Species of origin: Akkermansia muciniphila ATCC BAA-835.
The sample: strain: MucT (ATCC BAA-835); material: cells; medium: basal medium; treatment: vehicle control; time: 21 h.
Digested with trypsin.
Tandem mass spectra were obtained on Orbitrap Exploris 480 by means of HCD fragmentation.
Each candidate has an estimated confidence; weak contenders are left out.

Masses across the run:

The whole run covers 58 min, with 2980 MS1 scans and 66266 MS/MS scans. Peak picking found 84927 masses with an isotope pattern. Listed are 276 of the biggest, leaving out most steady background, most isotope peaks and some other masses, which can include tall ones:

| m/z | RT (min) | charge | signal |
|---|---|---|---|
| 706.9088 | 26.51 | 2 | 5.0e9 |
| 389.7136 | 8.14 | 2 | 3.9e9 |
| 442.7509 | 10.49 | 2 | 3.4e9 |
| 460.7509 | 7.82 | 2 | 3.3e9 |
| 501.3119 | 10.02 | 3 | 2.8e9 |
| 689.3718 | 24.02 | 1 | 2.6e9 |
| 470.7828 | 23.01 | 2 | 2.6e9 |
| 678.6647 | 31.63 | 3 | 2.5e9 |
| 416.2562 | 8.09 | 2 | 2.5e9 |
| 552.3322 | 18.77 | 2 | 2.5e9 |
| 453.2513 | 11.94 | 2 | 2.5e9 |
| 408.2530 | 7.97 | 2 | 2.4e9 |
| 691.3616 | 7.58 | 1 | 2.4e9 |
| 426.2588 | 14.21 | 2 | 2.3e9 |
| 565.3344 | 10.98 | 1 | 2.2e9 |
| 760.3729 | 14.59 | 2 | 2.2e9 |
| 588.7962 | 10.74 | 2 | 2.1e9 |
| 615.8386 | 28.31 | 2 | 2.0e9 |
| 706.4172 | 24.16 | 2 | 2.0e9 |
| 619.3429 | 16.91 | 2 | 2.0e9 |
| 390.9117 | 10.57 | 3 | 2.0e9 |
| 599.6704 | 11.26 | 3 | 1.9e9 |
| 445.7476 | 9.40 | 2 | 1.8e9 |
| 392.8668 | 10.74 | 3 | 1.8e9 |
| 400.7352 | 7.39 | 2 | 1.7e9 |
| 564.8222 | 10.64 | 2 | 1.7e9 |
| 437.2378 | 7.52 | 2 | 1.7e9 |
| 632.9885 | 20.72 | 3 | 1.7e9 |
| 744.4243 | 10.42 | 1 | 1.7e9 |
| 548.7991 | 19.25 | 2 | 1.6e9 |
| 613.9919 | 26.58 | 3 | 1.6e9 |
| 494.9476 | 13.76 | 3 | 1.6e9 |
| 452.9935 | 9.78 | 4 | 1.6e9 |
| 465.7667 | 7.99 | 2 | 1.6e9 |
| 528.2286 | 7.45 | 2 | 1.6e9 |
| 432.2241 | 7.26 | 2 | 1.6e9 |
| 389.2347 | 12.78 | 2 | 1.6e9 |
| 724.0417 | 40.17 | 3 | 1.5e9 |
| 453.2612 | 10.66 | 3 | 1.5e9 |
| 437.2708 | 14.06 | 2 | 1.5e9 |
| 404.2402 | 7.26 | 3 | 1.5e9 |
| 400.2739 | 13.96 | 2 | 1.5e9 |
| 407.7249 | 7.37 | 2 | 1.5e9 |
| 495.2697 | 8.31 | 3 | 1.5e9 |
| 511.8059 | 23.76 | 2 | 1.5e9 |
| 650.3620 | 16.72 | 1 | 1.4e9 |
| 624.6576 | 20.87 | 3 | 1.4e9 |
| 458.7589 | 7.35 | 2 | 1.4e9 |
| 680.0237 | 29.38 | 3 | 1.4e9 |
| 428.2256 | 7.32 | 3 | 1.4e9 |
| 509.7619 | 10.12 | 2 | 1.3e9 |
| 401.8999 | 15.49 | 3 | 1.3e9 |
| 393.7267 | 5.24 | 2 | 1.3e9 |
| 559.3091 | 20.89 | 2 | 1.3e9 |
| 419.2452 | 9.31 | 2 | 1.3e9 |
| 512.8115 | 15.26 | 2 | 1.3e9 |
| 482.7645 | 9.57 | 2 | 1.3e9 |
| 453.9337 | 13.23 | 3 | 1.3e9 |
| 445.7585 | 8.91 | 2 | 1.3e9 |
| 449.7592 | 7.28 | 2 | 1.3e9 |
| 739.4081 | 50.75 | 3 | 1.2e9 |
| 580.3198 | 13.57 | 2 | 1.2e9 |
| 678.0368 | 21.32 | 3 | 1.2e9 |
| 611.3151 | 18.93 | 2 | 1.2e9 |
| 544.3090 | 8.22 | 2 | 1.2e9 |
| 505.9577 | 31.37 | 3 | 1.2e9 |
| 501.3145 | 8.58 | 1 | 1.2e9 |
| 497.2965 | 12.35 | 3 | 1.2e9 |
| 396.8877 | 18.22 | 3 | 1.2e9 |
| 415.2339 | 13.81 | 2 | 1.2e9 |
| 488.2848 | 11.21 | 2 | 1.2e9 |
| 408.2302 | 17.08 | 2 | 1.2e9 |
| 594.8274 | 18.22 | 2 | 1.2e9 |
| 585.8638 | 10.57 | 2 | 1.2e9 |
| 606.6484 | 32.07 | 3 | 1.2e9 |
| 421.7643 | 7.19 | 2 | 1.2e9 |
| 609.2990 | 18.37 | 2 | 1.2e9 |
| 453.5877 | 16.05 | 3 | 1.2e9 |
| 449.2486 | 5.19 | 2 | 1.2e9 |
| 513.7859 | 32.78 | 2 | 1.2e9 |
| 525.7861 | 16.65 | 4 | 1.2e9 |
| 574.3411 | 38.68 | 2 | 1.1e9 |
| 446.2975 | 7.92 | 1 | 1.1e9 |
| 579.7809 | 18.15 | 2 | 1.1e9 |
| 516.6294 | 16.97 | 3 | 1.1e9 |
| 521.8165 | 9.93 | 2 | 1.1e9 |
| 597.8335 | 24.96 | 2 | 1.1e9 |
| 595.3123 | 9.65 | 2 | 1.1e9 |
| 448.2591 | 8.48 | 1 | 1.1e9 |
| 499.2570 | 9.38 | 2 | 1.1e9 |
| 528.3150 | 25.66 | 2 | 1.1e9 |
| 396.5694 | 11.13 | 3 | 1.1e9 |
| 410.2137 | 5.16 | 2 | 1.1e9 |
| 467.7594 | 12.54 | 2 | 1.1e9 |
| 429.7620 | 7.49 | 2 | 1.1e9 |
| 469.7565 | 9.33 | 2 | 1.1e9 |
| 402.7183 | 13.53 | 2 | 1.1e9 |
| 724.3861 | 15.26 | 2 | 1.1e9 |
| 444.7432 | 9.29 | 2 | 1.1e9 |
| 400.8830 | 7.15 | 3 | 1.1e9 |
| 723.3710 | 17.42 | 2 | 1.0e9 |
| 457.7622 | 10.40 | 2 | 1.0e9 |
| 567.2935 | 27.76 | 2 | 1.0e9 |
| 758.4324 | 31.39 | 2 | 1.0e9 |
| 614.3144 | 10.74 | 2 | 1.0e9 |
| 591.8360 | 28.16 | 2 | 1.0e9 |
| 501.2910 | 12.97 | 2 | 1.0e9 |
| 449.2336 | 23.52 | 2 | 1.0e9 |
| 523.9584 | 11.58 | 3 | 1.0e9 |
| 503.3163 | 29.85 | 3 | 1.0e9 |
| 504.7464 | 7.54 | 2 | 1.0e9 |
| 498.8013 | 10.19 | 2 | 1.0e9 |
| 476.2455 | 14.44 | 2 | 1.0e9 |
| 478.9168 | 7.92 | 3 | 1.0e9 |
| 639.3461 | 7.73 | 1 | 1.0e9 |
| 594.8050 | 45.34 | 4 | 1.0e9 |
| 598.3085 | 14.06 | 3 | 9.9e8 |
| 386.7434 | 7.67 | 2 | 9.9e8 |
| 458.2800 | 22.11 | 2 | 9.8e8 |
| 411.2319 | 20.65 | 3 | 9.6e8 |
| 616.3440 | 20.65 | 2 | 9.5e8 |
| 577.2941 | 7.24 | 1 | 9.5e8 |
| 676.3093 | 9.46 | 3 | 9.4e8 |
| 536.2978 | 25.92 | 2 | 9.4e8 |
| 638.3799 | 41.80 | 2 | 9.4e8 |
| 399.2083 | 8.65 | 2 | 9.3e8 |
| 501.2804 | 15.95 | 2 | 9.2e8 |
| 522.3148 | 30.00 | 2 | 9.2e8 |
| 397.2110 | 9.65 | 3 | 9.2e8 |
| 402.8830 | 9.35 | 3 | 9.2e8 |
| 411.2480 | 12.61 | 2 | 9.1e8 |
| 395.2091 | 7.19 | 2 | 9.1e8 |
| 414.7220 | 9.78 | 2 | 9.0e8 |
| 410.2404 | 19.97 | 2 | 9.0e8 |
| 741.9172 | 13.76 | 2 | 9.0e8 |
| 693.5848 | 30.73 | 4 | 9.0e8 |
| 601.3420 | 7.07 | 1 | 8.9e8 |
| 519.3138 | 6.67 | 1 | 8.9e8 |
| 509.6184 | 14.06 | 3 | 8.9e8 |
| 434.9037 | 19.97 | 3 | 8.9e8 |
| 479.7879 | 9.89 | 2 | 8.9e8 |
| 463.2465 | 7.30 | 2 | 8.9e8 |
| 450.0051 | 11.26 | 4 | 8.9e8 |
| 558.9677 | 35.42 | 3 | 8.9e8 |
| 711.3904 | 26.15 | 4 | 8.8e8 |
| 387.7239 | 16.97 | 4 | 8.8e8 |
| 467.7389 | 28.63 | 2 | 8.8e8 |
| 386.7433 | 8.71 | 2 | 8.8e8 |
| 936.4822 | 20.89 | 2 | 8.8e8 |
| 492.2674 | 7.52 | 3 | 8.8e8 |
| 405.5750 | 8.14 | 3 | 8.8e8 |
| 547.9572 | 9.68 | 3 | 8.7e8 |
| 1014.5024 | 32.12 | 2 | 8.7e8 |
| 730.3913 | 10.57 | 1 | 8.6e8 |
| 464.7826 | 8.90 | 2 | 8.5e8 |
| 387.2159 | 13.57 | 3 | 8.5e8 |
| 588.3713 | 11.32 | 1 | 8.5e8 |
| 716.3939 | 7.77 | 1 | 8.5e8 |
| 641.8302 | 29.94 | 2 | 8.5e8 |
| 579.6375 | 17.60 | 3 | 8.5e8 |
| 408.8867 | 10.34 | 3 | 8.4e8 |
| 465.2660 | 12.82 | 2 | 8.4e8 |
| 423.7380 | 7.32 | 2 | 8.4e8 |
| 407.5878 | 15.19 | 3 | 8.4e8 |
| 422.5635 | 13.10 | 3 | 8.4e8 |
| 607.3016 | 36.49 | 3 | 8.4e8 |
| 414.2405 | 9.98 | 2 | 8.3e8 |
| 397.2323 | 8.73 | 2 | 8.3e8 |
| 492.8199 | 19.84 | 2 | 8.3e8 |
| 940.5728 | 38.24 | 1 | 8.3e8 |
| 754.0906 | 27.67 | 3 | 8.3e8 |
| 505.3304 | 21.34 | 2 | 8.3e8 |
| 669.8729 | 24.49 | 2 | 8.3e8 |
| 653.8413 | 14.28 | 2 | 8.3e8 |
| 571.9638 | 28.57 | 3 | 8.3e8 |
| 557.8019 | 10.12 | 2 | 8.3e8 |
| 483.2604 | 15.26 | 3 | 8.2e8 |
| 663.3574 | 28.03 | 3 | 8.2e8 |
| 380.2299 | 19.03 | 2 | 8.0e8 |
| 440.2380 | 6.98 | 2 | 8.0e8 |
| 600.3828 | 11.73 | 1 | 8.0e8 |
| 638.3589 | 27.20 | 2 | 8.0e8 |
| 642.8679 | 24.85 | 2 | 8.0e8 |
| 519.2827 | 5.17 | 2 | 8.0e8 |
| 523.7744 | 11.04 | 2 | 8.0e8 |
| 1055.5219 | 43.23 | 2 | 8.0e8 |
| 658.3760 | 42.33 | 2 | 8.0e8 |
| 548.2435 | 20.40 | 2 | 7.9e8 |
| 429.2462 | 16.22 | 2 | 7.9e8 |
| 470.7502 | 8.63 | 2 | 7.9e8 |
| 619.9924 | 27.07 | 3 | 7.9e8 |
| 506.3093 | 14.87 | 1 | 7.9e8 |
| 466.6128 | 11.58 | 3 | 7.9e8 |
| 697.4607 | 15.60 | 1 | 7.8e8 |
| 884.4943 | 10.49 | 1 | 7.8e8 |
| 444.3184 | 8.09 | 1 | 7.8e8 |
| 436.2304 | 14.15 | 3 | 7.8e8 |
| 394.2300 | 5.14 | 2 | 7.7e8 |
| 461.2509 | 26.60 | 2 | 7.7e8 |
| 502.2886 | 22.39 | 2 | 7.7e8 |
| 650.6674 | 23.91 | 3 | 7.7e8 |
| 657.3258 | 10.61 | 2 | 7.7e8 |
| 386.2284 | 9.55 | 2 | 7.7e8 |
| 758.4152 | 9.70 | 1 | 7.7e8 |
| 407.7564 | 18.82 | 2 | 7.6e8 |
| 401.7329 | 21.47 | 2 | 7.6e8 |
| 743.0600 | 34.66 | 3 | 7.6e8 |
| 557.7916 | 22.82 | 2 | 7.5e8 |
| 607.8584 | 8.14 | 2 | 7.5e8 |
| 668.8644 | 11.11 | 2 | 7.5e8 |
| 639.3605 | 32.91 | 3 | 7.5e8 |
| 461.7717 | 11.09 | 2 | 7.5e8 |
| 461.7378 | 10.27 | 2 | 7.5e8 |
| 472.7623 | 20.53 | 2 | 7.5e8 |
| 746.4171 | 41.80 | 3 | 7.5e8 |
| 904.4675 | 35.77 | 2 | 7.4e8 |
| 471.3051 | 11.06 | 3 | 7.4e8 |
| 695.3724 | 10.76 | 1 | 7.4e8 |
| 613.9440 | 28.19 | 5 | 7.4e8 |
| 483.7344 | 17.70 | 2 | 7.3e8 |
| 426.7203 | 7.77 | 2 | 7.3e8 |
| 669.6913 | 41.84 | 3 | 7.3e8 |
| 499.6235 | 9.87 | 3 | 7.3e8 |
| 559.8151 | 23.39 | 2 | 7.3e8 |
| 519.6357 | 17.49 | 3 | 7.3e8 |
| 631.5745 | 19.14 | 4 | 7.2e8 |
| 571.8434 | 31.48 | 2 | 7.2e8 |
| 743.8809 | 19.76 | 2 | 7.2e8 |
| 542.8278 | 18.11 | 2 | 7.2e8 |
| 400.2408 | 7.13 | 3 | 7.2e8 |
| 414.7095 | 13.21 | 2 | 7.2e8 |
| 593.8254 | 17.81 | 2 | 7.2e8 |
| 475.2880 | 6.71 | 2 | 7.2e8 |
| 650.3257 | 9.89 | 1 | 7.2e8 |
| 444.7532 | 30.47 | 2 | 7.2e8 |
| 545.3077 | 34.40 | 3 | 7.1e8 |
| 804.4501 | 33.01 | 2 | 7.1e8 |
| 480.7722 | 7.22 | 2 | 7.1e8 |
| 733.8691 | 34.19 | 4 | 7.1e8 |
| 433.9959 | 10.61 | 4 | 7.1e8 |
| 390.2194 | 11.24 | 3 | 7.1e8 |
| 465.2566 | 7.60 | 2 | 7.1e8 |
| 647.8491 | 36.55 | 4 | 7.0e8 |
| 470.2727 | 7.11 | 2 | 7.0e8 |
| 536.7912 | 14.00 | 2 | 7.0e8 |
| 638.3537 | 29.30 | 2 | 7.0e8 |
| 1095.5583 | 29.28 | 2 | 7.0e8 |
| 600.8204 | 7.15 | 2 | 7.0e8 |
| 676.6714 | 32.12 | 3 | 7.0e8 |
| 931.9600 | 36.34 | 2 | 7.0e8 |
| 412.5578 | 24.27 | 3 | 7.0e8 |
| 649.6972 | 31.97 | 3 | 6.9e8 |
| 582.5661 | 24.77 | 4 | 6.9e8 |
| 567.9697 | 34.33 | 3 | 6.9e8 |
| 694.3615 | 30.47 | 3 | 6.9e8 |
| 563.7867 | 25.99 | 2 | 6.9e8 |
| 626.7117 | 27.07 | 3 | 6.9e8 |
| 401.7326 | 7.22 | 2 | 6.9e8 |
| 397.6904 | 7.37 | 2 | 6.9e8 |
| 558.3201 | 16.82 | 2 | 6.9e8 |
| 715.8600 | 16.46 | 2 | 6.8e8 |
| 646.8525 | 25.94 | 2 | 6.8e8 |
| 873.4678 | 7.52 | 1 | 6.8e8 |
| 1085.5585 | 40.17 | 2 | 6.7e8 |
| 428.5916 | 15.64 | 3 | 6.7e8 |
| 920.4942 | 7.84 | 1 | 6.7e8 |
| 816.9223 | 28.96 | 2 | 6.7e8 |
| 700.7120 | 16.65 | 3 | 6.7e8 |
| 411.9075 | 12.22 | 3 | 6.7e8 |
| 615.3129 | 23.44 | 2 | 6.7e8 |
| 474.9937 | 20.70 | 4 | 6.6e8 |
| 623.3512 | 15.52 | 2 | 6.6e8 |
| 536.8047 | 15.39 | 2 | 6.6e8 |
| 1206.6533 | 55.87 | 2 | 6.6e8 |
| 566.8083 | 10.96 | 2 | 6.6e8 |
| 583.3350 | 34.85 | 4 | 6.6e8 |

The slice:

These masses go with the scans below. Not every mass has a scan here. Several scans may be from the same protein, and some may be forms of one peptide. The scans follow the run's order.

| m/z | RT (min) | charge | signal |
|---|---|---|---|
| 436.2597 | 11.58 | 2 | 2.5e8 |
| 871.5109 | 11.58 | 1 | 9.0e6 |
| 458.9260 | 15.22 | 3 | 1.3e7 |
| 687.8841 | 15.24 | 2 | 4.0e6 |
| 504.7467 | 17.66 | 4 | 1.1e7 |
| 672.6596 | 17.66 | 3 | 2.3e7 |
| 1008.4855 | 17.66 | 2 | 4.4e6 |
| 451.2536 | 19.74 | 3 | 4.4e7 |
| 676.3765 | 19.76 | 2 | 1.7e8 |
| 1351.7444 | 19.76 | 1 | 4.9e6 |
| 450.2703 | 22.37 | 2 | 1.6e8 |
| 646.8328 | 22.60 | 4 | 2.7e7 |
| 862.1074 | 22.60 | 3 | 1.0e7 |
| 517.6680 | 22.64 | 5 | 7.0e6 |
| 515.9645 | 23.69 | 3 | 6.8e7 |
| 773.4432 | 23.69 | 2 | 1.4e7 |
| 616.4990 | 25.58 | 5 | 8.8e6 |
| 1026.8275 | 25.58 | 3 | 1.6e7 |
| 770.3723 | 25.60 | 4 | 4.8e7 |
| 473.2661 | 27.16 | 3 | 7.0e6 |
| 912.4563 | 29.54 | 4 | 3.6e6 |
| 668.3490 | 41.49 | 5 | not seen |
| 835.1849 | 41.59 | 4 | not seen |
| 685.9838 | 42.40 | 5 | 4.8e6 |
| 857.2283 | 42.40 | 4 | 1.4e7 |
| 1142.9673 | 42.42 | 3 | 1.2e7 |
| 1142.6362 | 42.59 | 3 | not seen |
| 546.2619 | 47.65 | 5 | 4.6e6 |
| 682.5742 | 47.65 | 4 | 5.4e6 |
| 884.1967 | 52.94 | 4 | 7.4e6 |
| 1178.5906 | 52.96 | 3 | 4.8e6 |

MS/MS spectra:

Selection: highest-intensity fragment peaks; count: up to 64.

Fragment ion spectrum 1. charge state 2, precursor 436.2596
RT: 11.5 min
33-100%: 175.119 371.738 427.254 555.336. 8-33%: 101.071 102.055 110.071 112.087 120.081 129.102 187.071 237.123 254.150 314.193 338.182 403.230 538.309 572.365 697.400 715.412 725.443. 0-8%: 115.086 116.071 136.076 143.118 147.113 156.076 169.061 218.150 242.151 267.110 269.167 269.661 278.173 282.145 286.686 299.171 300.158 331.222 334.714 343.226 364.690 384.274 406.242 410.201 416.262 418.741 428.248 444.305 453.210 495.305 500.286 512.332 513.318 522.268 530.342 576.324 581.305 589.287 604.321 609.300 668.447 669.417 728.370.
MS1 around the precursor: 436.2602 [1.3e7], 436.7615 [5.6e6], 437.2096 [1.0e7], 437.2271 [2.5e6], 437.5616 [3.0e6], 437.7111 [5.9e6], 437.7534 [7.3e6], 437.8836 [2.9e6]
Fragment annotation: 175.12 y1; 331.22 y2; 444.31 y3; 572.37 y4; 286.69 y4^2+; 343.23 y5^2+; 371.74 y6^2+; 187.07 b2; 300.16 b3; 697.40 b6; 314.19 y2-17; 555.34 y4-17; 278.17 y4-17^2+; 334.71 y5-17^2+; 725.44 y6-17; 169.06 b2-18; 282.15 b3-18; 410.20 b4-18; 102.06 a1; 427.25 prec-18^2+; 242.15 int IQ; 299.17 int GIQ; 101.07 Q immonium; 112.09 R-17 immonium
Leading candidate: EGIQLRR
Reliability: 0.99

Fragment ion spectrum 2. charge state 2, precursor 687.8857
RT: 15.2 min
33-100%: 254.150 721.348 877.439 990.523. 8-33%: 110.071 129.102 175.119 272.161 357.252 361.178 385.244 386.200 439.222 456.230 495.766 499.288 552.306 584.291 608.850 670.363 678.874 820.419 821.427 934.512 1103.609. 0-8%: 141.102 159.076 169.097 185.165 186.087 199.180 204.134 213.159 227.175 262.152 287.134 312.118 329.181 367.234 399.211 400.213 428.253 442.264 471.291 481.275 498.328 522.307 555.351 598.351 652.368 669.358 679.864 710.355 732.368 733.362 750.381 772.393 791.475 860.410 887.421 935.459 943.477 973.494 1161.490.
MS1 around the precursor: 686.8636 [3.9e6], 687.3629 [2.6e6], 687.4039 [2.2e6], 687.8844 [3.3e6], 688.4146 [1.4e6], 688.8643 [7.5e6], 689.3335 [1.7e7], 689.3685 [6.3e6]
Fragment annotation: 175.12 y1; 262.15 y2; 399.21 y3; 456.23 y4; 584.29 y5; 721.35 y6; 361.18 y6^2+; 820.42 y7; 877.44 y8; 439.22 y8^2+; 990.52 y9; 495.77 y9^2+; 1103.61 y10; 552.31 y10^2+; 608.85 y11^2+; 652.37 y12^2+; 159.08 b2; 272.16 b3; 385.24 b4; 498.33 b5; 555.35 b6; 791.48 b8; 860.41 y8-17; 973.49 y9-17; 254.15 b3-18; 367.23 b4-18; 357.25 a4; 678.87 prec-18^2+; 186.09 int QG; 199.18 int LL-28; 227.18 int LL; 110.07 H immonium
Leading candidate: ASLLLGVHQGHSR
Reliability: 0.99

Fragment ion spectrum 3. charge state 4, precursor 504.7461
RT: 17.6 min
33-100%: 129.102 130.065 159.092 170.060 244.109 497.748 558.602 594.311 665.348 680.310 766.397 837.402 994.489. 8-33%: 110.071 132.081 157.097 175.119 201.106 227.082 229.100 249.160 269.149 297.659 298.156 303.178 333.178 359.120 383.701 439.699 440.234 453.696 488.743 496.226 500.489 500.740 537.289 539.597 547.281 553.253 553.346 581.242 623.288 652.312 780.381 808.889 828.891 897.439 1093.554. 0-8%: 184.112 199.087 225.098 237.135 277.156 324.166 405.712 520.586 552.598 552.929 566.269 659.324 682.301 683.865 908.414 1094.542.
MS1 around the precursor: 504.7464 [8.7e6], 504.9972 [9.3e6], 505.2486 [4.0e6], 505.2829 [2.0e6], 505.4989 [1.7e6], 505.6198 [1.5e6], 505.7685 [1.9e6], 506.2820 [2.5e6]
Fragment annotation: 175.12 y1; 303.18 y2; 440.23 y3; 537.29 y4; 269.15 y4^2+; 594.31 y5; 297.66 y5^2+; 665.35 y6; 333.18 y6^2+; 766.40 y7; 383.70 y7^2+; 897.44 y8; 994.49 y9; 497.75 y9^2+; 1093.55 y10; 547.28 y10^2+; 659.32 y12^2+; 780.38 y15^2+; 520.59 y15^3+; 808.89 y16^2+; 539.60 y16^3+; 837.40 y17^2+; 558.60 y17^3+; 244.11 b2; 488.74 y9-18^2+; 828.89 y17-17^2+; 496.23 b6-18; 553.25 b7-18; 682.30 b8-17; 453.70 b10-17^2+; 500.49 prec-17^4+; 129.10 int GV-28; 157.10 int GV; 201.11 int PM-28; 225.10 int SH; 229.10 int PM; 237.14 int HV; 324.17 int SHV; 110.07 H immonium; 159.09 W immonium; 500.74 prec-17^4+ M+1
Leading candidate: WGVGGGGQSHVPMTAGPHQR
Reliability: 0.99

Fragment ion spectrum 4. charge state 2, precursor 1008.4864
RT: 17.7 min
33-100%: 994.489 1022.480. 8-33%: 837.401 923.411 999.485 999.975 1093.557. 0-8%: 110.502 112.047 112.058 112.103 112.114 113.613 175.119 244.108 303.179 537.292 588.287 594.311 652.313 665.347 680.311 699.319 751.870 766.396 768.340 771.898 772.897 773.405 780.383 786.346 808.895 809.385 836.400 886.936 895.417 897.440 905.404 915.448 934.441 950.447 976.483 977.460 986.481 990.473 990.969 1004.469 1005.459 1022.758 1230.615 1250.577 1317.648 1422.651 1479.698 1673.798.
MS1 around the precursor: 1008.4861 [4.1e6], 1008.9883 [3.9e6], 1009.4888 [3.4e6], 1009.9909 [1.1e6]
Same neutral mass as scan 3, in a different charge state and at about the same time. Recurring here: scan 3's y6, y7, y8, y9, y10, y15^2+, y16^2+ and y17^2+.
Fragment annotation: 175.12 y1; 303.18 y2; 537.29 y4; 594.31 y5; 665.35 y6; 766.40 y7; 897.44 y8; 994.49 y9; 1093.56 y10; 1230.62 y11; 1317.65 y12; 751.87 y14^2+; 780.38 y15^2+; 808.90 y16^2+; 1673.80 y17; 837.40 y17^2+; 886.94 y18^2+; 915.45 y19^2+; 244.11 b2; 699.32 b8; 786.35 b9; 923.41 b10; 1022.48 b11; 1250.58 b13; 1422.65 b15; 1479.70 b16; 976.48 y9-18; 977.46 y9-17; 768.34 b9-18; 905.40 b10-18; 1004.47 b11-18; 1005.46 b11-17; 895.42 a10; 999.49 prec-18^2+; 999.98 prec-17^2+
Leading candidate: WGVGGGGQSHVPMTAGPHQR
Reliability: 0.99

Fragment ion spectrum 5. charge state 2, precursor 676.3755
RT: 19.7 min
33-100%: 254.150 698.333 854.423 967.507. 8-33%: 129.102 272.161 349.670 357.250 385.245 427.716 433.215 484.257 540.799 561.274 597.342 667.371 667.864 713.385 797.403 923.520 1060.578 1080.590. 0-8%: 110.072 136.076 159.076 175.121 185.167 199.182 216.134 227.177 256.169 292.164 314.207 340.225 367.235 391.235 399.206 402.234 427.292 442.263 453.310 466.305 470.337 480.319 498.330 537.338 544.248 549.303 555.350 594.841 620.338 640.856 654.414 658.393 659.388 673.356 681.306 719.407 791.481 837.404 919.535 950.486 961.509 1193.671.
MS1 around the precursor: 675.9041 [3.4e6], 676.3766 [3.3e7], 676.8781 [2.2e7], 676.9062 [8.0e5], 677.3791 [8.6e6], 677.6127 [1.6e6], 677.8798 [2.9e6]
Fragment annotation: 175.12 y1; 433.22 y4; 561.27 y5; 698.33 y6; 349.67 y6^2+; 797.40 y7; 399.21 y7^2+; 854.42 y8; 427.72 y8^2+; 967.51 y9; 484.26 y9^2+; 1080.59 y10; 540.80 y10^2+; 1193.67 y11; 597.34 y11^2+; 640.86 y12^2+; 159.08 b2; 272.16 b3; 385.25 b4; 498.33 b5; 555.35 b6; 654.41 b7; 791.48 b8; 919.54 b9; 544.25 y5-17; 681.31 y6-17; 837.40 y8-17; 950.49 y9-17; 254.15 b3-18; 367.24 b4-18; 480.32 b5-18; 537.34 b6-18; 357.25 a4; 470.34 a5; 667.37 prec-18^2+; 667.86 prec-17^2+; 199.18 int LL-28; 227.18 int LL; 314.21 int SLL; 427.29 int SLLL; 110.07 H immonium
Leading candidate: ASLLLGVHQGNSR
Reliability: 0.99

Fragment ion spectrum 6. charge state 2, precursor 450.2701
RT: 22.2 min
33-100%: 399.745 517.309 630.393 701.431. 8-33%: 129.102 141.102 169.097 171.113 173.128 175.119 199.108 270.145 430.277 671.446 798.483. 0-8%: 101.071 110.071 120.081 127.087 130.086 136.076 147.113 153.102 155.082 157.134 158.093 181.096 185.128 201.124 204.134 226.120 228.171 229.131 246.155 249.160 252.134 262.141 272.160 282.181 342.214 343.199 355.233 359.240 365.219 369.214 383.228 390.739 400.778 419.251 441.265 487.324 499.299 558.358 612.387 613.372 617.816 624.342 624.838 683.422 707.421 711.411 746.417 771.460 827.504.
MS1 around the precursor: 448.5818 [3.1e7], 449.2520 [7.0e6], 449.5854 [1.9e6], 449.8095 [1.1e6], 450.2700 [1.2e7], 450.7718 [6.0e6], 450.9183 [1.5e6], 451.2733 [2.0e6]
Fragment annotation: 175.12 y1; 246.16 y2; 359.24 y3; 430.28 y4; 517.31 y5; 630.39 y6; 701.43 y7; 798.48 y8; 399.75 y8^2+; 199.11 b2; 270.15 b3; 383.23 b4; 158.09 y1-17; 229.13 y2-17; 342.21 y3-17; 499.30 y5-18; 612.39 y6-18; 613.37 y6-17; 683.42 y7-18; 390.74 y8-18^2+; 181.10 b2-18; 252.13 b3-18; 365.22 b4-18; 171.11 a2; 355.23 a4; 441.27 prec-18^2+; 141.10 int PA-28; 157.13 int AL-28; 169.10 int PA; 173.13 int LS-28; 185.13 int AL; 201.12 int LS; 272.16 int ALS; 282.18 int PAL; 343.20 int ALSA; 369.21 int PALS
Leading candidate: TPALSALAR
Reliability: 0.99

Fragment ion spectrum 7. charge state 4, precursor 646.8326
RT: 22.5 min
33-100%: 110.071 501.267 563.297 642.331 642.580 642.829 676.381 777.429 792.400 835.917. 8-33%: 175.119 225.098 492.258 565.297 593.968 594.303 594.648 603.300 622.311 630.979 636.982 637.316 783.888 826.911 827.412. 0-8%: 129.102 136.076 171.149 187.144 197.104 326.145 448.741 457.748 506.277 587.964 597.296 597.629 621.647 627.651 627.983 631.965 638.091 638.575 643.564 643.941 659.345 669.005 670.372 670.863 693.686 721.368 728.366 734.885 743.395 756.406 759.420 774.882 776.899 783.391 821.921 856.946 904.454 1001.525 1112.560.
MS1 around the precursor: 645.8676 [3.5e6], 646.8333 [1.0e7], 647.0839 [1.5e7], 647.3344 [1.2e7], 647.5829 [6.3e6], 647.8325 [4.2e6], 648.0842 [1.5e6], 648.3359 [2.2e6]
Fragment annotation: 175.12 y1; 506.28 y4; 563.30 y5; 676.38 y6; 777.43 y7; 457.75 y8^2+; 728.37 y13^2+; 597.30 y20^4+; 1001.53 b8; 501.27 b8^2+; 565.30 b9^2+; 670.37 b11^2+; 734.89 b12^2+; 792.40 b13^2+; 835.92 b14^2+; 904.45 b15^2+; 603.30 b15^3+; 636.98 b16^3+; 693.69 b18^3+; 759.42 y7-18; 448.74 y8-18^2+; 492.26 b8-18^2+; 1112.56 b9-17; 783.39 b13-18^2+; 783.89 b13-17^2+; 826.91 b14-18^2+; 171.15 a2; 642.33 prec-18^4+; 642.58 prec-17^4+; 197.10 int SH-28; 225.10 int SH; 326.15 int SHT; 110.07 H immonium; 637.32 b16^3+ M+1; 642.83 prec-17^4+ M+1; 827.41 b14-18^2+ M+1
Leading candidate: VVRNNRFDQPIEDSHTLGTVMR
Reliability: 0.99

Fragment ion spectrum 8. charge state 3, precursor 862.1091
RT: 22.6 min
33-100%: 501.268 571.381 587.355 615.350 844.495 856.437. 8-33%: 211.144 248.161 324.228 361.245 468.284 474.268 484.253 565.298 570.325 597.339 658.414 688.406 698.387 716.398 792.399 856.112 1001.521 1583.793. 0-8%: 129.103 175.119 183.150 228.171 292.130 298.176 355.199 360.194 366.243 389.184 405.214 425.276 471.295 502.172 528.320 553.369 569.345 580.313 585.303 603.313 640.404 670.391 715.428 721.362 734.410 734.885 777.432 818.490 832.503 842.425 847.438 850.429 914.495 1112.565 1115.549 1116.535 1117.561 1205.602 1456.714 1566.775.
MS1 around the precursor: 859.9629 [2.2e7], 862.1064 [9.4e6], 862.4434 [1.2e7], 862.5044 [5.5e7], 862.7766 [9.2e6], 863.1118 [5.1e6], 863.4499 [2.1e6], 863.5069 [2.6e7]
Same neutral mass as scan 7, at another charge and at about the same time. The peaks in common include that scan's b8, b8^2+, b9^2+, b12^2+, b13^2+, y1 and y7.
Fragment annotation: 175.12 y1; 777.43 y7; 914.50 y8; 1115.55 y19^2+; 1001.52 b8; 501.27 b8^2+; 565.30 b9^2+; 734.89 b12^2+; 1583.79 b13; 792.40 b13^2+; 1205.60 b21^2+; 1112.57 b9-17; 1566.78 b13-17; 856.11 prec-18^3+; 856.44 prec-17^3+; 389.18 int GTVM
Leading candidate: VVRNNRFDQPIEDSHTLGTVMR
Reliability: 0.90

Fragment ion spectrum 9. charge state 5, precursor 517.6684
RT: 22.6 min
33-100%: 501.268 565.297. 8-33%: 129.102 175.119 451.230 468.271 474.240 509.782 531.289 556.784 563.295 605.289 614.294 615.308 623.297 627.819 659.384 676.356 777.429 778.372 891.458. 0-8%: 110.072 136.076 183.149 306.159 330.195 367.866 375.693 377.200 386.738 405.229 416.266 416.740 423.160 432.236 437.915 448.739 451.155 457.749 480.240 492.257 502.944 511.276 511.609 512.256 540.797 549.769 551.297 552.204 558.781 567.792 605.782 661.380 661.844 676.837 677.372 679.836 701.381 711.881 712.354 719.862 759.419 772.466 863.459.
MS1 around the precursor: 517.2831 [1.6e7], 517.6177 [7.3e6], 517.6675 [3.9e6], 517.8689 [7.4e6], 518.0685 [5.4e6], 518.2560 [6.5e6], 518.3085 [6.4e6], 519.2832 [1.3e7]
Same neutral mass as scan 8, in a different charge state and at about the same time. The peaks in common include that scan's b8^2+, b9^2+, y1 and y7.
Fragment annotation: 175.12 y1; 306.16 y2; 405.23 y3; 563.30 y5; 777.43 y7; 457.75 y8^2+; 558.78 y10^2+; 623.30 y11^2+; 679.84 y12^2+; 501.27 b8^2+; 565.30 b9^2+; 377.20 b9^3+; 759.42 y7-18; 448.74 y8-18^2+; 549.77 y10-18^2+; 614.29 y11-18^2+; 719.86 y13-17^2+; 492.26 b8-18^2+; 556.78 b9-17^2+; 661.84 b11-17^2+; 110.07 H immonium
Leading candidate: VVRNNRFDQPIEDSHTLGTVMR
Reliability: 0.98
Likely also present: TERLDYLKDQLR (3+, m/z 517.28): 531.29 y4; 615.31 b5; 659.38 y5; 772.47 y6; 778.37 b6; 891.46 b7

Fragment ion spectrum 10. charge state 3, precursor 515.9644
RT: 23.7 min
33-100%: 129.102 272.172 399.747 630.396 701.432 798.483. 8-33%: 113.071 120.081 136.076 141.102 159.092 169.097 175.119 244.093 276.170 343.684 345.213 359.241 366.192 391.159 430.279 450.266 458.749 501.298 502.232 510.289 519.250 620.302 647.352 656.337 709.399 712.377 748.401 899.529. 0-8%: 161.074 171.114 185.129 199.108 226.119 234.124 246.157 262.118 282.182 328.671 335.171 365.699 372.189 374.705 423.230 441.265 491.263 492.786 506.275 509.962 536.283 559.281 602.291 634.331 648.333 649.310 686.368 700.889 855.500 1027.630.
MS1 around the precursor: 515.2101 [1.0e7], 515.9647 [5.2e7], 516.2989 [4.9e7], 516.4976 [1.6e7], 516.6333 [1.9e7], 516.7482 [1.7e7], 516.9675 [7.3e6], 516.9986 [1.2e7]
Relative to scan 6, the neutral mass is about 646.35 Da heavier. Shared peaks include that scan's y1, y2, y3, y4, y6, y7, y8 and y8^2+.
Fragment annotation: 175.12 y1; 246.16 y2; 359.24 y3; 430.28 y4; 630.40 y6; 701.43 y7; 798.48 y8; 399.75 y8^2+; 899.53 y9; 450.27 y9^2+; 1027.63 y10; 709.40 y13^2+; 372.19 b3; 647.35 b5; 748.40 b6; 374.71 b6^2+; 423.23 b7^2+; 458.75 b8^2+; 441.27 y9-18^2+; 700.89 y13-17^2+; 226.12 b2-17; 113.07 b2-18^2+; 502.23 b4-17; 365.70 b6-18^2+; 366.19 b6-17^2+; 509.96 prec-18^3+; 510.29 prec-17^3+; 141.10 int PA-28; 169.10 int PA; 171.11 int TP-28; 185.13 int AL; 199.11 int TP; 244.09 int NE; 276.17 int FK; 282.18 int PAL; 391.16 int NEF; 120.08 F immonium
Leading candidate: KNEFKTPALSALAR
Reliability: 0.99

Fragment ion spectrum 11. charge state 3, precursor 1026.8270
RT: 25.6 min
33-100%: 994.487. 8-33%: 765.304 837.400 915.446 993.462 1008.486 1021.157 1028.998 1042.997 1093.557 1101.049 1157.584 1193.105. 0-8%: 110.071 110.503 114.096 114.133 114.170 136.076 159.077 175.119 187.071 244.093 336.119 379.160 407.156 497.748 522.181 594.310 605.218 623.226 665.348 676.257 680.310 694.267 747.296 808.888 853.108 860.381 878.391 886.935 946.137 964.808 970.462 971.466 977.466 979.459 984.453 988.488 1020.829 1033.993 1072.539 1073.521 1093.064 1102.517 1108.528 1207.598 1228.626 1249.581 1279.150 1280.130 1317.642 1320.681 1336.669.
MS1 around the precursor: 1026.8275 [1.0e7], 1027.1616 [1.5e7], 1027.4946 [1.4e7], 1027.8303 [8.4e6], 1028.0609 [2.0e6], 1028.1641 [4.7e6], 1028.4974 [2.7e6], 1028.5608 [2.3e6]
Compared with scan 4, this peptide measures about 1062.50 Da heavier. The peaks in common include that scan's y6, y9, y10, y12, y16^2+, y17^2+, y18^2+ and y19^2+.
Fragment annotation: 175.12 y1; 594.31 y5; 665.35 y6; 994.49 y9; 497.75 y9^2+; 1093.56 y10; 1317.64 y12; 808.89 y16^2+; 837.40 y17^2+; 886.94 y18^2+; 915.45 y19^2+; 1008.49 y20^2+; 1072.54 y21^2+; 1101.05 y22^2+; 1157.58 y23^2+; 1193.11 y24^2+; 1228.63 y25^2+; 1279.15 y26^2+; 1336.67 y27^2+; 964.81 y29^3+; 988.49 y30^3+; 187.07 b2; 244.09 b3; 407.16 b4; 522.18 b5; 623.23 b6; 694.27 b7; 765.30 b8; 878.39 b9; 1249.58 b12; 993.46 b21^2+; 1043.00 b22^2+; 977.47 y9-17; 605.22 b6-18; 676.26 b7-18; 747.30 b8-18; 860.38 b9-18; 984.45 b21-18^2+; 1033.99 b22-18^2+; 159.08 a2; 379.16 a4; 1020.83 prec-18^3+; 1021.16 prec-17^3+; 336.12 int GYD; 110.07 H immonium; 136.08 Y immonium
Leading candidate: DAGYDTAAIGKWGVGGGGQSHVPMTAGPHQR
Reliability: 0.99

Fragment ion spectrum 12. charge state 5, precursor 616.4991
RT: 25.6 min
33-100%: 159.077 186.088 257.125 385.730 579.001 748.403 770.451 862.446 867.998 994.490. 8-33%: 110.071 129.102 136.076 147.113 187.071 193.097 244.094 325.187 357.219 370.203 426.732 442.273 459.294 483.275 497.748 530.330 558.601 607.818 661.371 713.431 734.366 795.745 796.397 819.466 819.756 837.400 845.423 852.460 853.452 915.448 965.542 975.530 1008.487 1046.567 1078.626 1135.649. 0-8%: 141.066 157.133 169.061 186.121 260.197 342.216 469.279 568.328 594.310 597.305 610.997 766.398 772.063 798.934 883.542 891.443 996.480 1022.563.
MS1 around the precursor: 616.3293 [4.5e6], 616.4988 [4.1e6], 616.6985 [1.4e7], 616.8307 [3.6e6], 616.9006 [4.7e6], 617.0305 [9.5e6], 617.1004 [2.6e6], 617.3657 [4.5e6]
Same neutral mass as scan 11, at another charge and at about the same time. The peaks in common include that scan's b2, b3, y5, y9, y9^2+, y17^2+, y19^2+ and y20^2+.
Fragment annotation: 594.31 y5; 766.40 y7; 994.49 y9; 497.75 y9^2+; 837.40 y17^2+; 558.60 y17^3+; 915.45 y19^2+; 1008.49 y20^2+; 734.37 y22^3+; 772.06 y23^3+; 795.75 y24^3+; 891.44 y27^3+; 187.07 b2; 244.09 b3; 169.06 b2-18; 159.08 a2; 110.07 H immonium; 136.08 Y immonium
Leading candidate: DAGYDTAAIGKWGVGGGGQSHVPMTAGPHQR
Reliability: 0.90
Likely also present: ANALNSMAAQIK (2+, m/z 616.33): 147.11 y1; 186.09 b2; 257.13 b3; 260.20 y2; 459.29 y4; 530.33 y5; 661.37 y6; 748.40 y7; 862.45 y8; 975.53 y9; 1046.57 y10

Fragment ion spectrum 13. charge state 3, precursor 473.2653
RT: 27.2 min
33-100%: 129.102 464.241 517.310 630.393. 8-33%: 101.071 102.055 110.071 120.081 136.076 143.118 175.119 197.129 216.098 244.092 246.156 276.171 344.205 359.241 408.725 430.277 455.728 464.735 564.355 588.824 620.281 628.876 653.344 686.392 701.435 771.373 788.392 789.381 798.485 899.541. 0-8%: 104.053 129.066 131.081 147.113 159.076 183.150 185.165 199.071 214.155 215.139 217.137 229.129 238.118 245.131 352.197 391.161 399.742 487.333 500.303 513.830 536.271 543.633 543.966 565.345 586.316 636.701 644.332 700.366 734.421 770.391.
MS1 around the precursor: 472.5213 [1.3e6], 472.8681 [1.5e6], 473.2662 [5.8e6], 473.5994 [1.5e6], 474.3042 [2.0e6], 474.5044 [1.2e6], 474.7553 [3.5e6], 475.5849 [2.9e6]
Relative to scan 10, this peptide measures about 128.10 Da lighter. Recurring here: that scan's y2, y3, y4, y6, y7, y8, y8^2+ and y9. Moved by the same mass: scan 10's b3 to 244.09 (b2 here).
Fragment annotation: 175.12 y1; 246.16 y2; 359.24 y3; 430.28 y4; 517.31 y5; 630.39 y6; 701.44 y7; 798.49 y8; 399.74 y8^2+; 899.54 y9; 244.09 b2; 391.16 b3; 788.39 b7; 229.13 y2-17; 770.39 b7-18; 771.37 b7-17; 216.10 a2; 131.08 int SA-28; 159.08 int SA; 276.17 int FK; 102.06 E immonium; 120.08 F immonium
Leading candidate: NEFKTPALSALAR
Reliability: 0.99

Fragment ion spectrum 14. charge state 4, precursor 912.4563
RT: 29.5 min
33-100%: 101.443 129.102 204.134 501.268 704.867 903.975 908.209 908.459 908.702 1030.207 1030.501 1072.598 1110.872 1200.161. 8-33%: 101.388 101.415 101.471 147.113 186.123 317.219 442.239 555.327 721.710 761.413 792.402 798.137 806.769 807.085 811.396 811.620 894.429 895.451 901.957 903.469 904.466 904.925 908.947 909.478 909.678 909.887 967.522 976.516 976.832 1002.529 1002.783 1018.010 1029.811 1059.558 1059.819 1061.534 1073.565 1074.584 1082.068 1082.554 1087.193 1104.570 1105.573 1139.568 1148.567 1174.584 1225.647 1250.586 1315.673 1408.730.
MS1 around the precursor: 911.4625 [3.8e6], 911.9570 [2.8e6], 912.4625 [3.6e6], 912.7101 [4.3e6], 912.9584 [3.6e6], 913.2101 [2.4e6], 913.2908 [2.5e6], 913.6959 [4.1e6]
Fragment annotation: 147.11 y1; 204.13 y2; 317.22 y3; 895.45 y9; 501.27 b8^2+; 792.40 b13^2+; 1087.19 b29^3+; 1110.87 b30^3+; 1148.57 b31^3+; 129.10 y1-18; 186.12 y2-18; 908.21 prec-17^4+; 908.46 prec-17^4+ M+1; 908.70 prec-17^4+ M+2; 908.95 prec-17^4+ M+3
Leading candidate: VVRNNRFDQPIEDSHTLGTVMRDAGYDTAAIGK
Reliability: 0.90

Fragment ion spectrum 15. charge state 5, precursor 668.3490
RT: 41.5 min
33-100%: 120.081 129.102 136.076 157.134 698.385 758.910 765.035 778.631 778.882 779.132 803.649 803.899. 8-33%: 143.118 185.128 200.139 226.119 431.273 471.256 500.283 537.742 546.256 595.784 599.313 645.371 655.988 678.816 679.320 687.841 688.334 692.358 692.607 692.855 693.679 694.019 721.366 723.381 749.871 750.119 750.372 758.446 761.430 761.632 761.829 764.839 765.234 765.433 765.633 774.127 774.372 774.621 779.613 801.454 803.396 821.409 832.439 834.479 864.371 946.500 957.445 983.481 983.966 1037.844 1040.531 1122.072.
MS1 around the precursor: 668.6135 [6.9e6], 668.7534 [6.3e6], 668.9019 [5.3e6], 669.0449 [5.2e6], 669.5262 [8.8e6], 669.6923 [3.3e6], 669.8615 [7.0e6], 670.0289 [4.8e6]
Fragment annotation: 431.27 y3; 645.37 y5; 758.45 y6; 723.38 y12^2+; 758.91 y13^2+; 832.44 y14^2+; 946.50 y16^2+; 1040.53 y18^2+; 694.02 y18^3+; 1122.07 y19^2+; 471.26 b4; 599.31 b5; 698.39 b6; 129.10 y1-18; 200.14 a2; 120.08 F immonium; 136.08 Y immonium
Leading candidate: NIKDQVPQTAYSTDLFAACAKQWIVDQRK
Reliability: 0.90

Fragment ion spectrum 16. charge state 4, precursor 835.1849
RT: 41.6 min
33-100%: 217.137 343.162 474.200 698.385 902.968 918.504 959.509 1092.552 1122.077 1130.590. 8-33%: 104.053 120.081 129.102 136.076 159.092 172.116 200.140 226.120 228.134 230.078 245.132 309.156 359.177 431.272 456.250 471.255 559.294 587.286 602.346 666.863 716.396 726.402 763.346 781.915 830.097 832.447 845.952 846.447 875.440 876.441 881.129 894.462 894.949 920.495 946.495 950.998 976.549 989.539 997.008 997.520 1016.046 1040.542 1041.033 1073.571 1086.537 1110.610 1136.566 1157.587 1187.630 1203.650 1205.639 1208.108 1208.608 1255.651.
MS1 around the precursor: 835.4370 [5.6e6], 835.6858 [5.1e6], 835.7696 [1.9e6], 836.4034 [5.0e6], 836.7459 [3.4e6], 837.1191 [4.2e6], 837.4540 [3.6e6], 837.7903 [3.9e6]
Same neutral mass as scan 15, in a different charge state and at about the same time. Recurring here: scan 15's b4, b6, y3, y14^2+, y16^2+, y18^2+ and y19^2+.
Fragment annotation: 431.27 y3; 832.45 y14^2+; 946.50 y16^2+; 997.01 y17^2+; 1040.54 y18^2+; 1122.08 y19^2+; 1157.59 y20^2+; 1208.11 y21^2+; 228.13 b2; 471.26 b4; 698.39 b6; 129.10 y1-18; 200.14 a2; 120.08 F immonium; 136.08 Y immonium; 159.09 W immonium; 1208.61 y21^2+ M+1
Leading candidate: NIKDQVPQTAYSTDLFAACAKQWIVDQRK
Reliability: 0.90
Likely also present: MINDLINQMVEAGVHLGHQTRK (3+, m/z 835.44): 245.13 b2; 359.18 b3; 474.20 b4; 587.29 b5; 726.40 y6; 976.55 y8

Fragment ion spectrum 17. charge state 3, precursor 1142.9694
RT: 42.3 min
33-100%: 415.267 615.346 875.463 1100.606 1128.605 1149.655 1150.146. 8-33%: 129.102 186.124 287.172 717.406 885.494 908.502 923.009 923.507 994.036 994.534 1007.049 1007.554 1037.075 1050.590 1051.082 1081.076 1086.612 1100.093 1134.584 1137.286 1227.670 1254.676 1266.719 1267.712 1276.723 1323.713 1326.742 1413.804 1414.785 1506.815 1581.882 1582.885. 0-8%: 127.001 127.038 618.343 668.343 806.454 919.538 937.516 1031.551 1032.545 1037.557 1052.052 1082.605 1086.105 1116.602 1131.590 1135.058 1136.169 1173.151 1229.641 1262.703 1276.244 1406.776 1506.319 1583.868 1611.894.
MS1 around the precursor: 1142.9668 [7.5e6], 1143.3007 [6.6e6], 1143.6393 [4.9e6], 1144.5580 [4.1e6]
Fragment annotation: 615.35 y7; 875.46 y9; 1031.55 y11; 1128.61 y12; 1227.67 y13; 1326.74 y14; 1611.89 y17; 923.51 y19^2+; 1007.55 y21^2+; 1081.08 y22^2+; 1116.60 y23^2+; 1173.15 y24^2+; 1254.68 y25^2+; 1506.82 y29^2+; 287.17 b3; 415.27 b4; 806.45 b7; 919.54 b8; 1082.61 b9; 1266.72 b11; 1413.80 b12; 1581.88 b14; 908.50 b16^2+; 994.53 b18^2+; 1051.08 b19^2+; 1100.61 b20^2+; 1150.15 b21^2+; 1276.72 b24^2+; 1406.78 b26^2+; 129.10 y1-18; 1267.71 b24-18^2+; 1137.29 prec-17^3+; 186.12 int GK; 668.34 int PFFLY; 1582.89 b14 M+1
Leading candidate: KTGKPFFLYLAFPAPHGN(deam)LVVPGVPYPSGGGLK
Reliability: 0.85

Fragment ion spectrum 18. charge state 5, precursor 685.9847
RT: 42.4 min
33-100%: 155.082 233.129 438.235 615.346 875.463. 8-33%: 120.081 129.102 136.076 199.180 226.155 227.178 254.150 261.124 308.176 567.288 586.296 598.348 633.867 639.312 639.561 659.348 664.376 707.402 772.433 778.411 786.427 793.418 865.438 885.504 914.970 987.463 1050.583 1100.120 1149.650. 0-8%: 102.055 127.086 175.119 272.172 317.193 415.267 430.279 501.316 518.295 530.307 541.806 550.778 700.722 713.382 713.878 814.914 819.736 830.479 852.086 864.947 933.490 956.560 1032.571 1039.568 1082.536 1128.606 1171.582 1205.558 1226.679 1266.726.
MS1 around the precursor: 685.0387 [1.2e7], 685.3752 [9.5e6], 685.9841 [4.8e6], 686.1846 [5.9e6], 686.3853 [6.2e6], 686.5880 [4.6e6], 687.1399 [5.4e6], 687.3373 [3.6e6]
Compared with scan 17, this peptide measures about 1.00 Da lighter. Shared peaks include that scan's b4, b11, y7, y9 and y12. Shifted by that mass, divided by the ion's charge: that scan's b19^2+ to 1050.58, b20^2+ to 1100.12, b21^2+ to 1149.65.
Fragment annotation: 518.30 y6; 615.35 y7; 308.18 y7^2+; 778.41 y8; 875.46 y9; 438.24 y9^2+; 1128.61 y12; 415.27 b4; 541.81 b9^2+; 598.35 b10^2+; 1266.73 b11; 633.87 b11^2+; 707.40 b12^2+; 1050.58 b19^2+; 700.72 b19^3+; 1100.12 b20^2+; 1149.65 b21^2+; 1226.68 b23^2+; 129.10 y1-18; 127.09 int PG-28; 155.08 int PG; 226.16 int KP; 233.13 int PY-28; 254.15 int VPG; 261.12 int PY; 120.08 F immonium; 136.08 Y immonium
Leading candidate: KTGKPFFLYLAFPAPHGNLVVPGVPYPSGGGLK
Reliability: 0.90
Likely also present: AAEVQNNQDNHHHLPLFESIDEVEYAIAAR (5+, m/z 686.94): 175.12 y1; 317.19 y3; 430.28 y4; 501.32 y5; 664.38 y6; 793.42 y7

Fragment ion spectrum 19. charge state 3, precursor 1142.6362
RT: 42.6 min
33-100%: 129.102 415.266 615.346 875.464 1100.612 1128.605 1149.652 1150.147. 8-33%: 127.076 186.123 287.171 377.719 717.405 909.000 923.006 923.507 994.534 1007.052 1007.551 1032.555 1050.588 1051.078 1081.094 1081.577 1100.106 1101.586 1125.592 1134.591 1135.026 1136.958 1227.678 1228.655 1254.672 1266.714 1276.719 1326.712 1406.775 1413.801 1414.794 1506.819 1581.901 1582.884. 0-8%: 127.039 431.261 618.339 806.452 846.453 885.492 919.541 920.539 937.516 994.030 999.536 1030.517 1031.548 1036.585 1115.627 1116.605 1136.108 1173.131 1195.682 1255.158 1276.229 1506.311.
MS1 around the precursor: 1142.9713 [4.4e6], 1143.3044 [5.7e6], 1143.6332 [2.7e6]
Same neutral mass as scan 18, in a different charge state and at about the same time. Recurring here: scan 18's b4, b11, b19^2+, b20^2+, b21^2+, y7, y9 and y12.
Fragment annotation: 431.26 y5; 615.35 y7; 875.46 y9; 1031.55 y11; 1128.61 y12; 1227.68 y13; 923.01 y19^2+; 1007.05 y21^2+; 1506.31 y29^2+; 287.17 b3; 415.27 b4; 806.45 b7; 919.54 b8; 1195.68 b10; 1266.71 b11; 1413.80 b12; 1581.90 b14; 994.03 b18^2+; 1050.59 b19^2+; 1100.11 b20^2+; 1149.65 b21^2+; 1276.23 b24^2+; 129.10 y1-18; 1136.96 prec-17^3+; 186.12 int GK; 618.34 int PHGNLV; 920.54 b8 M+1; 923.51 y19^2+ M+1; 1007.55 y21^2+ M+1; 1100.61 b20^2+ M+1; 1150.15 b21^2+ M+1; 1414.79 b12 M+1
Leading candidate: KTGKPFFLYLAFPAPHGNLVVPGVPYPSGGGLK
Reliability: 0.99

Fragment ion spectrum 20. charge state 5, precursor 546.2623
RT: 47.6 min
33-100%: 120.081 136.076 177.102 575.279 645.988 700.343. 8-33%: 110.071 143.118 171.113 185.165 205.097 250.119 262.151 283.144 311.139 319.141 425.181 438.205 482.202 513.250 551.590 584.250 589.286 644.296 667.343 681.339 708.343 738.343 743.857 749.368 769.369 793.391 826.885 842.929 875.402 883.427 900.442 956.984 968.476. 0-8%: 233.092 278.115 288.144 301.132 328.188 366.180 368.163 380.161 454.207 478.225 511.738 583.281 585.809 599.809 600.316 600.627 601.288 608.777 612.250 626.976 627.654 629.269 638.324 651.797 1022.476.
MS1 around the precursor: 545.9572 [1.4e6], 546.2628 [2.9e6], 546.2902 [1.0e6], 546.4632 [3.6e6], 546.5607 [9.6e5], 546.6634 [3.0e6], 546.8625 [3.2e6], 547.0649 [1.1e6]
Fragment annotation: 262.15 y2; 478.23 y4; 575.28 y5; 288.14 y5^2+; 738.34 y6; 875.40 y7; 438.21 y7^2+; 1022.48 y8; 511.74 y8^2+; 608.78 y10^2+; 644.30 y11^2+; 769.37 y13^2+; 513.25 y13^3+; 826.89 y14^2+; 551.59 y14^3+; 883.43 y15^2+; 589.29 y15^3+; 626.98 y16^3+; 968.48 y17^2+; 645.99 y17^3+; 700.34 y18^3+; 749.37 y19^3+; 205.10 b2; 319.14 b3; 482.20 b4; 629.27 b5; 301.13 b3-18; 612.25 b5-17; 177.10 a2; 454.21 a4; 143.12 int GI-28; 171.11 int GI; 250.12 int NY-28; 278.12 int NY; 283.14 int YF-28; 311.14 int YF; 366.18 int LDH; 368.16 int FYG; 425.18 int FNY; 110.07 H immonium; 120.08 F immonium; 136.08 Y immonium
Leading candidate: GFNYFYGILDHLAGHFHYPSESR
Reliability: 0.99

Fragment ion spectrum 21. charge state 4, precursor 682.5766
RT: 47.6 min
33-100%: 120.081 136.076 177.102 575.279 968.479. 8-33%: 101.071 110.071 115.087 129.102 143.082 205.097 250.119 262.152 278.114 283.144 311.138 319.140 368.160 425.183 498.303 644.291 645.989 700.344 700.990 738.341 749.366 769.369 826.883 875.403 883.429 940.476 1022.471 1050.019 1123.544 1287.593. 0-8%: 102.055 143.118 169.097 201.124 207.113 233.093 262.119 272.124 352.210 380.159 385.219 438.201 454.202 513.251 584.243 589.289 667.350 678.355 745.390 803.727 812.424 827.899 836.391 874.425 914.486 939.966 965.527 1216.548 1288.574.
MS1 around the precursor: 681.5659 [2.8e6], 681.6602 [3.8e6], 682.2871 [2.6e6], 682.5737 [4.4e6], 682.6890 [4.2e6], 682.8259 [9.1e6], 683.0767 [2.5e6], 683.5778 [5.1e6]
The same neutral mass as scan 20, in a different charge state and at about the same time. Shared peaks include that scan's y13^3+, y14^2+, y15^2+, y15^3+, y17^2+, y17^3+, y18^3+ and y19^3+.
Fragment annotation: 262.15 y2; 575.28 y5; 738.34 y6; 875.40 y7; 438.20 y7^2+; 1022.47 y8; 1216.55 y10; 1287.59 y11; 644.29 y11^2+; 769.37 y13^2+; 513.25 y13^3+; 826.88 y14^2+; 883.43 y15^2+; 589.29 y15^3+; 939.97 y16^2+; 968.48 y17^2+; 645.99 y17^3+; 1050.02 y18^2+; 700.34 y18^3+; 1123.54 y19^2+; 749.37 y19^3+; 803.73 y20^3+; 205.10 b2; 319.14 b3; 874.43 y15-18^2+; 177.10 a2; 250.12 int NY-28; 262.12 int FN; 278.11 int NY; 283.14 int YF-28; 311.14 int YF; 368.16 int FYG; 425.18 int FNY; 102.06 E immonium; 110.07 H immonium; 120.08 F immonium; 136.08 Y immonium
Leading candidate: GFNYFYGILDHLAGHFHYPSESR
Reliability: 0.99

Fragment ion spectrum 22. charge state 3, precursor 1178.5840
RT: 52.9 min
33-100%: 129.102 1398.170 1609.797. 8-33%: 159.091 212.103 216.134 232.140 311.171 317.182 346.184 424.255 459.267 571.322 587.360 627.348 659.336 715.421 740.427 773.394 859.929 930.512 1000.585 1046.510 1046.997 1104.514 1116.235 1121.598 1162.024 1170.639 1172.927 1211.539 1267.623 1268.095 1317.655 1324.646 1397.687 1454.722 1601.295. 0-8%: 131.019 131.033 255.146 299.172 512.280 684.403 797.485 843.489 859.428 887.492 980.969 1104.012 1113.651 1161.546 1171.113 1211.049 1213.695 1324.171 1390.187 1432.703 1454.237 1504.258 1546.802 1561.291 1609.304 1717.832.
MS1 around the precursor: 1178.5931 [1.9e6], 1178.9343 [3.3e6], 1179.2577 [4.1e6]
Fragment annotation: 232.14 y2; 346.18 y3; 459.27 y4; 587.36 y5; 715.42 y6; 843.49 y7; 930.51 y8; 1317.66 y11; 659.34 y11^2+; 1432.70 y12; 773.39 y13^2+; 1717.83 y15; 859.43 y15^2+; 980.97 y17^2+; 1104.01 y19^2+; 1211.05 y21^2+; 1397.69 y24^2+; 1454.24 y25^2+; 1609.30 y28^2+; 317.18 b3; 627.35 b6; 740.43 b7; 887.49 b8; 1000.59 b9; 1113.65 b10; 299.17 b3-18; 1172.93 prec-17^3+; 311.17 int PNV; 424.26 int PNVI; 571.32 int PNVIF; 159.09 W immonium; 859.93 y15^2+ M+1; 1104.51 y19^2+ M+1
Leading candidate: TSKPNVIFILVDDMGWGDLDSNWSQQKLNGR
Reliability: 0.90

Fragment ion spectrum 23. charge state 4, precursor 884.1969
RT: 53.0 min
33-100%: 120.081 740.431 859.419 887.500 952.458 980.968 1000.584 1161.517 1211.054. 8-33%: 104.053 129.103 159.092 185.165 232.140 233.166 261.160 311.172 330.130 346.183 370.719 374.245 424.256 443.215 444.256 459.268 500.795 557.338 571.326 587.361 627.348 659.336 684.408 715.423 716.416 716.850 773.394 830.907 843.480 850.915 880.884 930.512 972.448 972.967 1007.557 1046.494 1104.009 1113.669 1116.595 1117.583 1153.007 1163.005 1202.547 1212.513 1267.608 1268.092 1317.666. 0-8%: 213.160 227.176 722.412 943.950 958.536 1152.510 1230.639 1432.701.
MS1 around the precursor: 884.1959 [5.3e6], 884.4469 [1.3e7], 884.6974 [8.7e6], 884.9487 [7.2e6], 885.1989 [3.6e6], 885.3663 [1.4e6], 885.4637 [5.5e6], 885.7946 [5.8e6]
Same neutral mass as scan 22, at another charge and at about the same time. Shared peaks include scan 22's y11, y11^2+, y12, y13^2+, y15^2+, y17^2+, y19^2+ and y21^2+.
Fragment annotation: 232.14 y2; 346.18 y3; 459.27 y4; 587.36 y5; 715.42 y6; 843.48 y7; 930.51 y8; 1116.60 y9; 1230.64 y10; 1317.67 y11; 659.34 y11^2+; 1432.70 y12; 716.85 y12^2+; 773.39 y13^2+; 830.91 y14^2+; 859.42 y15^2+; 952.46 y16^2+; 980.97 y17^2+; 1046.49 y18^2+; 1104.01 y19^2+; 1161.52 y20^2+; 1211.05 y21^2+; 627.35 b6; 740.43 b7; 370.72 b7^2+; 887.50 b8; 444.26 b8^2+; 1000.58 b9; 500.80 b9^2+; 1113.67 b10; 557.34 b10^2+; 943.95 y16-17^2+; 972.45 y17-17^2+; 1152.51 y20-18^2+; 1153.01 y20-17^2+; 1202.55 y21-17^2+; 185.17 int VI-28; 213.16 int VI; 227.18 int IL; 233.17 int IF-28; 261.16 int IF; 311.17 int PNV; 330.13 int VDD; 374.25 int IFI; 424.26 int PNVI; 443.22 int LVDD; 571.33 int PNVIF; 684.41 int PNVIFI; 104.05 M immonium; 120.08 F immonium
Leading candidate: TSKPNVIFILVDDMGWGDLDSNWSQQKLNGR
Reliability: 0.99

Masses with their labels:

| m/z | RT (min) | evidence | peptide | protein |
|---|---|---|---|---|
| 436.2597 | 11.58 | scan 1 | EGIQLRR | Sulfatase (B2UNH7) |
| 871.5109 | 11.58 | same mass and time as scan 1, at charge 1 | EGIQLRR | Sulfatase (B2UNH7) |
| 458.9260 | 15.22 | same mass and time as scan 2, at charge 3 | ASLLLGVHQGHSR | a variant or close relative of Sulfatase (B2UNH7) |
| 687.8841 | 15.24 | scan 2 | ASLLLGVHQGHSR | a variant or close relative of Sulfatase (B2UNH7) |
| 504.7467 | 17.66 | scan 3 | WGVGGGGQSHVPMTAGPHQR | Sulfatase (B2UNH7) |
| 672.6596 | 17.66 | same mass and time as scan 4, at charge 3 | WGVGGGGQSHVPMTAGPHQR | Sulfatase (B2UNH7) |
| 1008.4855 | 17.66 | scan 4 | WGVGGGGQSHVPMTAGPHQR | Sulfatase (B2UNH7) |
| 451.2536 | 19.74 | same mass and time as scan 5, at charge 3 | ASLLLGVHQGNSR | Sulfatase (B2UNH7) |
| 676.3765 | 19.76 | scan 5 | ASLLLGVHQGNSR | Sulfatase (B2UNH7) |
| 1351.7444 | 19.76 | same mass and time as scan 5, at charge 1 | ASLLLGVHQGNSR | Sulfatase (B2UNH7) |
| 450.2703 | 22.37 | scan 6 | TPALSALAR | Sulfatase (B2UNH7) |
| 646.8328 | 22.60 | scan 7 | VVRNNRFDQPIEDSHTLGTVMR | Sulfatase (B2UNH7) |
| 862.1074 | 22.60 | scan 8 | VVRNNRFDQPIEDSHTLGTVMR | Sulfatase (B2UNH7) |
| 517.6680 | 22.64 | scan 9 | VVRNNRFDQPIEDSHTLGTVMR | Sulfatase (B2UNH7) |
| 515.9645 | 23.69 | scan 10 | KNEFKTPALSALAR | Sulfatase (B2UNH7) |
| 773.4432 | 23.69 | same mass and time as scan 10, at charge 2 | KNEFKTPALSALAR | Sulfatase (B2UNH7) |
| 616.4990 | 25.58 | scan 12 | DAGYDTAAIGKWGVGGGGQSHVPMTAGPHQR | Sulfatase (B2UNH7) |
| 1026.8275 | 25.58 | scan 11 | DAGYDTAAIGKWGVGGGGQSHVPMTAGPHQR | Sulfatase (B2UNH7) |
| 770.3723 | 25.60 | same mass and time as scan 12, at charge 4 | DAGYDTAAIGKWGVGGGGQSHVPMTAGPHQR | Sulfatase (B2UNH7) |
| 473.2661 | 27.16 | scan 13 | NEFKTPALSALAR | Sulfatase (B2UNH7) |
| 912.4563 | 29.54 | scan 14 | VVRNNRFDQPIEDSHTLGTVMRDAGYDTAAIGK | Sulfatase (B2UNH7) |
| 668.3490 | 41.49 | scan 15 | NIKDQVPQTAYSTDLFAACAKQWIVDQRK | Sulfatase (B2UNH7) |
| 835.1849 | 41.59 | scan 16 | NIKDQVPQTAYSTDLFAACAKQWIVDQRK | Sulfatase (B2UNH7) |
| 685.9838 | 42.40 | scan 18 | KTGKPFFLYLAFPAPHGNLVVPGVPYPSGGGLK | Sulfatase (B2UNH7) |
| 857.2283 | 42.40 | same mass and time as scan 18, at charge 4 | KTGKPFFLYLAFPAPHGNLVVPGVPYPSGGGLK | Sulfatase (B2UNH7) |
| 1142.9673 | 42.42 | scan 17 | KTGKPFFLYLAFPAPHGN(deam)LVVPGVPYPSGGGLK | Sulfatase (B2UNH7) |
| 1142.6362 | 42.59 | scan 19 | KTGKPFFLYLAFPAPHGNLVVPGVPYPSGGGLK | Sulfatase (B2UNH7) |
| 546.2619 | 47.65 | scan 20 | GFNYFYGILDHLAGHFHYPSESR | Sulfatase (B2UNH7) |
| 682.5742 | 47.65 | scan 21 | GFNYFYGILDHLAGHFHYPSESR | Sulfatase (B2UNH7) |
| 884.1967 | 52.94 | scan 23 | TSKPNVIFILVDDMGWGDLDSNWSQQKLNGR | Sulfatase (B2UNH7) |
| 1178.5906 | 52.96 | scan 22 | TSKPNVIFILVDDMGWGDLDSNWSQQKLNGR | Sulfatase (B2UNH7) |

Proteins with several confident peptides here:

- Scans 1, 2, 3, 4, 5, 6, 7, 8, 9, 10, 11, 12, 13, 14, 15, 16, 17, 18, 19, 20, 21, 22 and 23: 14 peptides of Sulfatase (Amuc_0451, B2UNH7) or of its close relatives.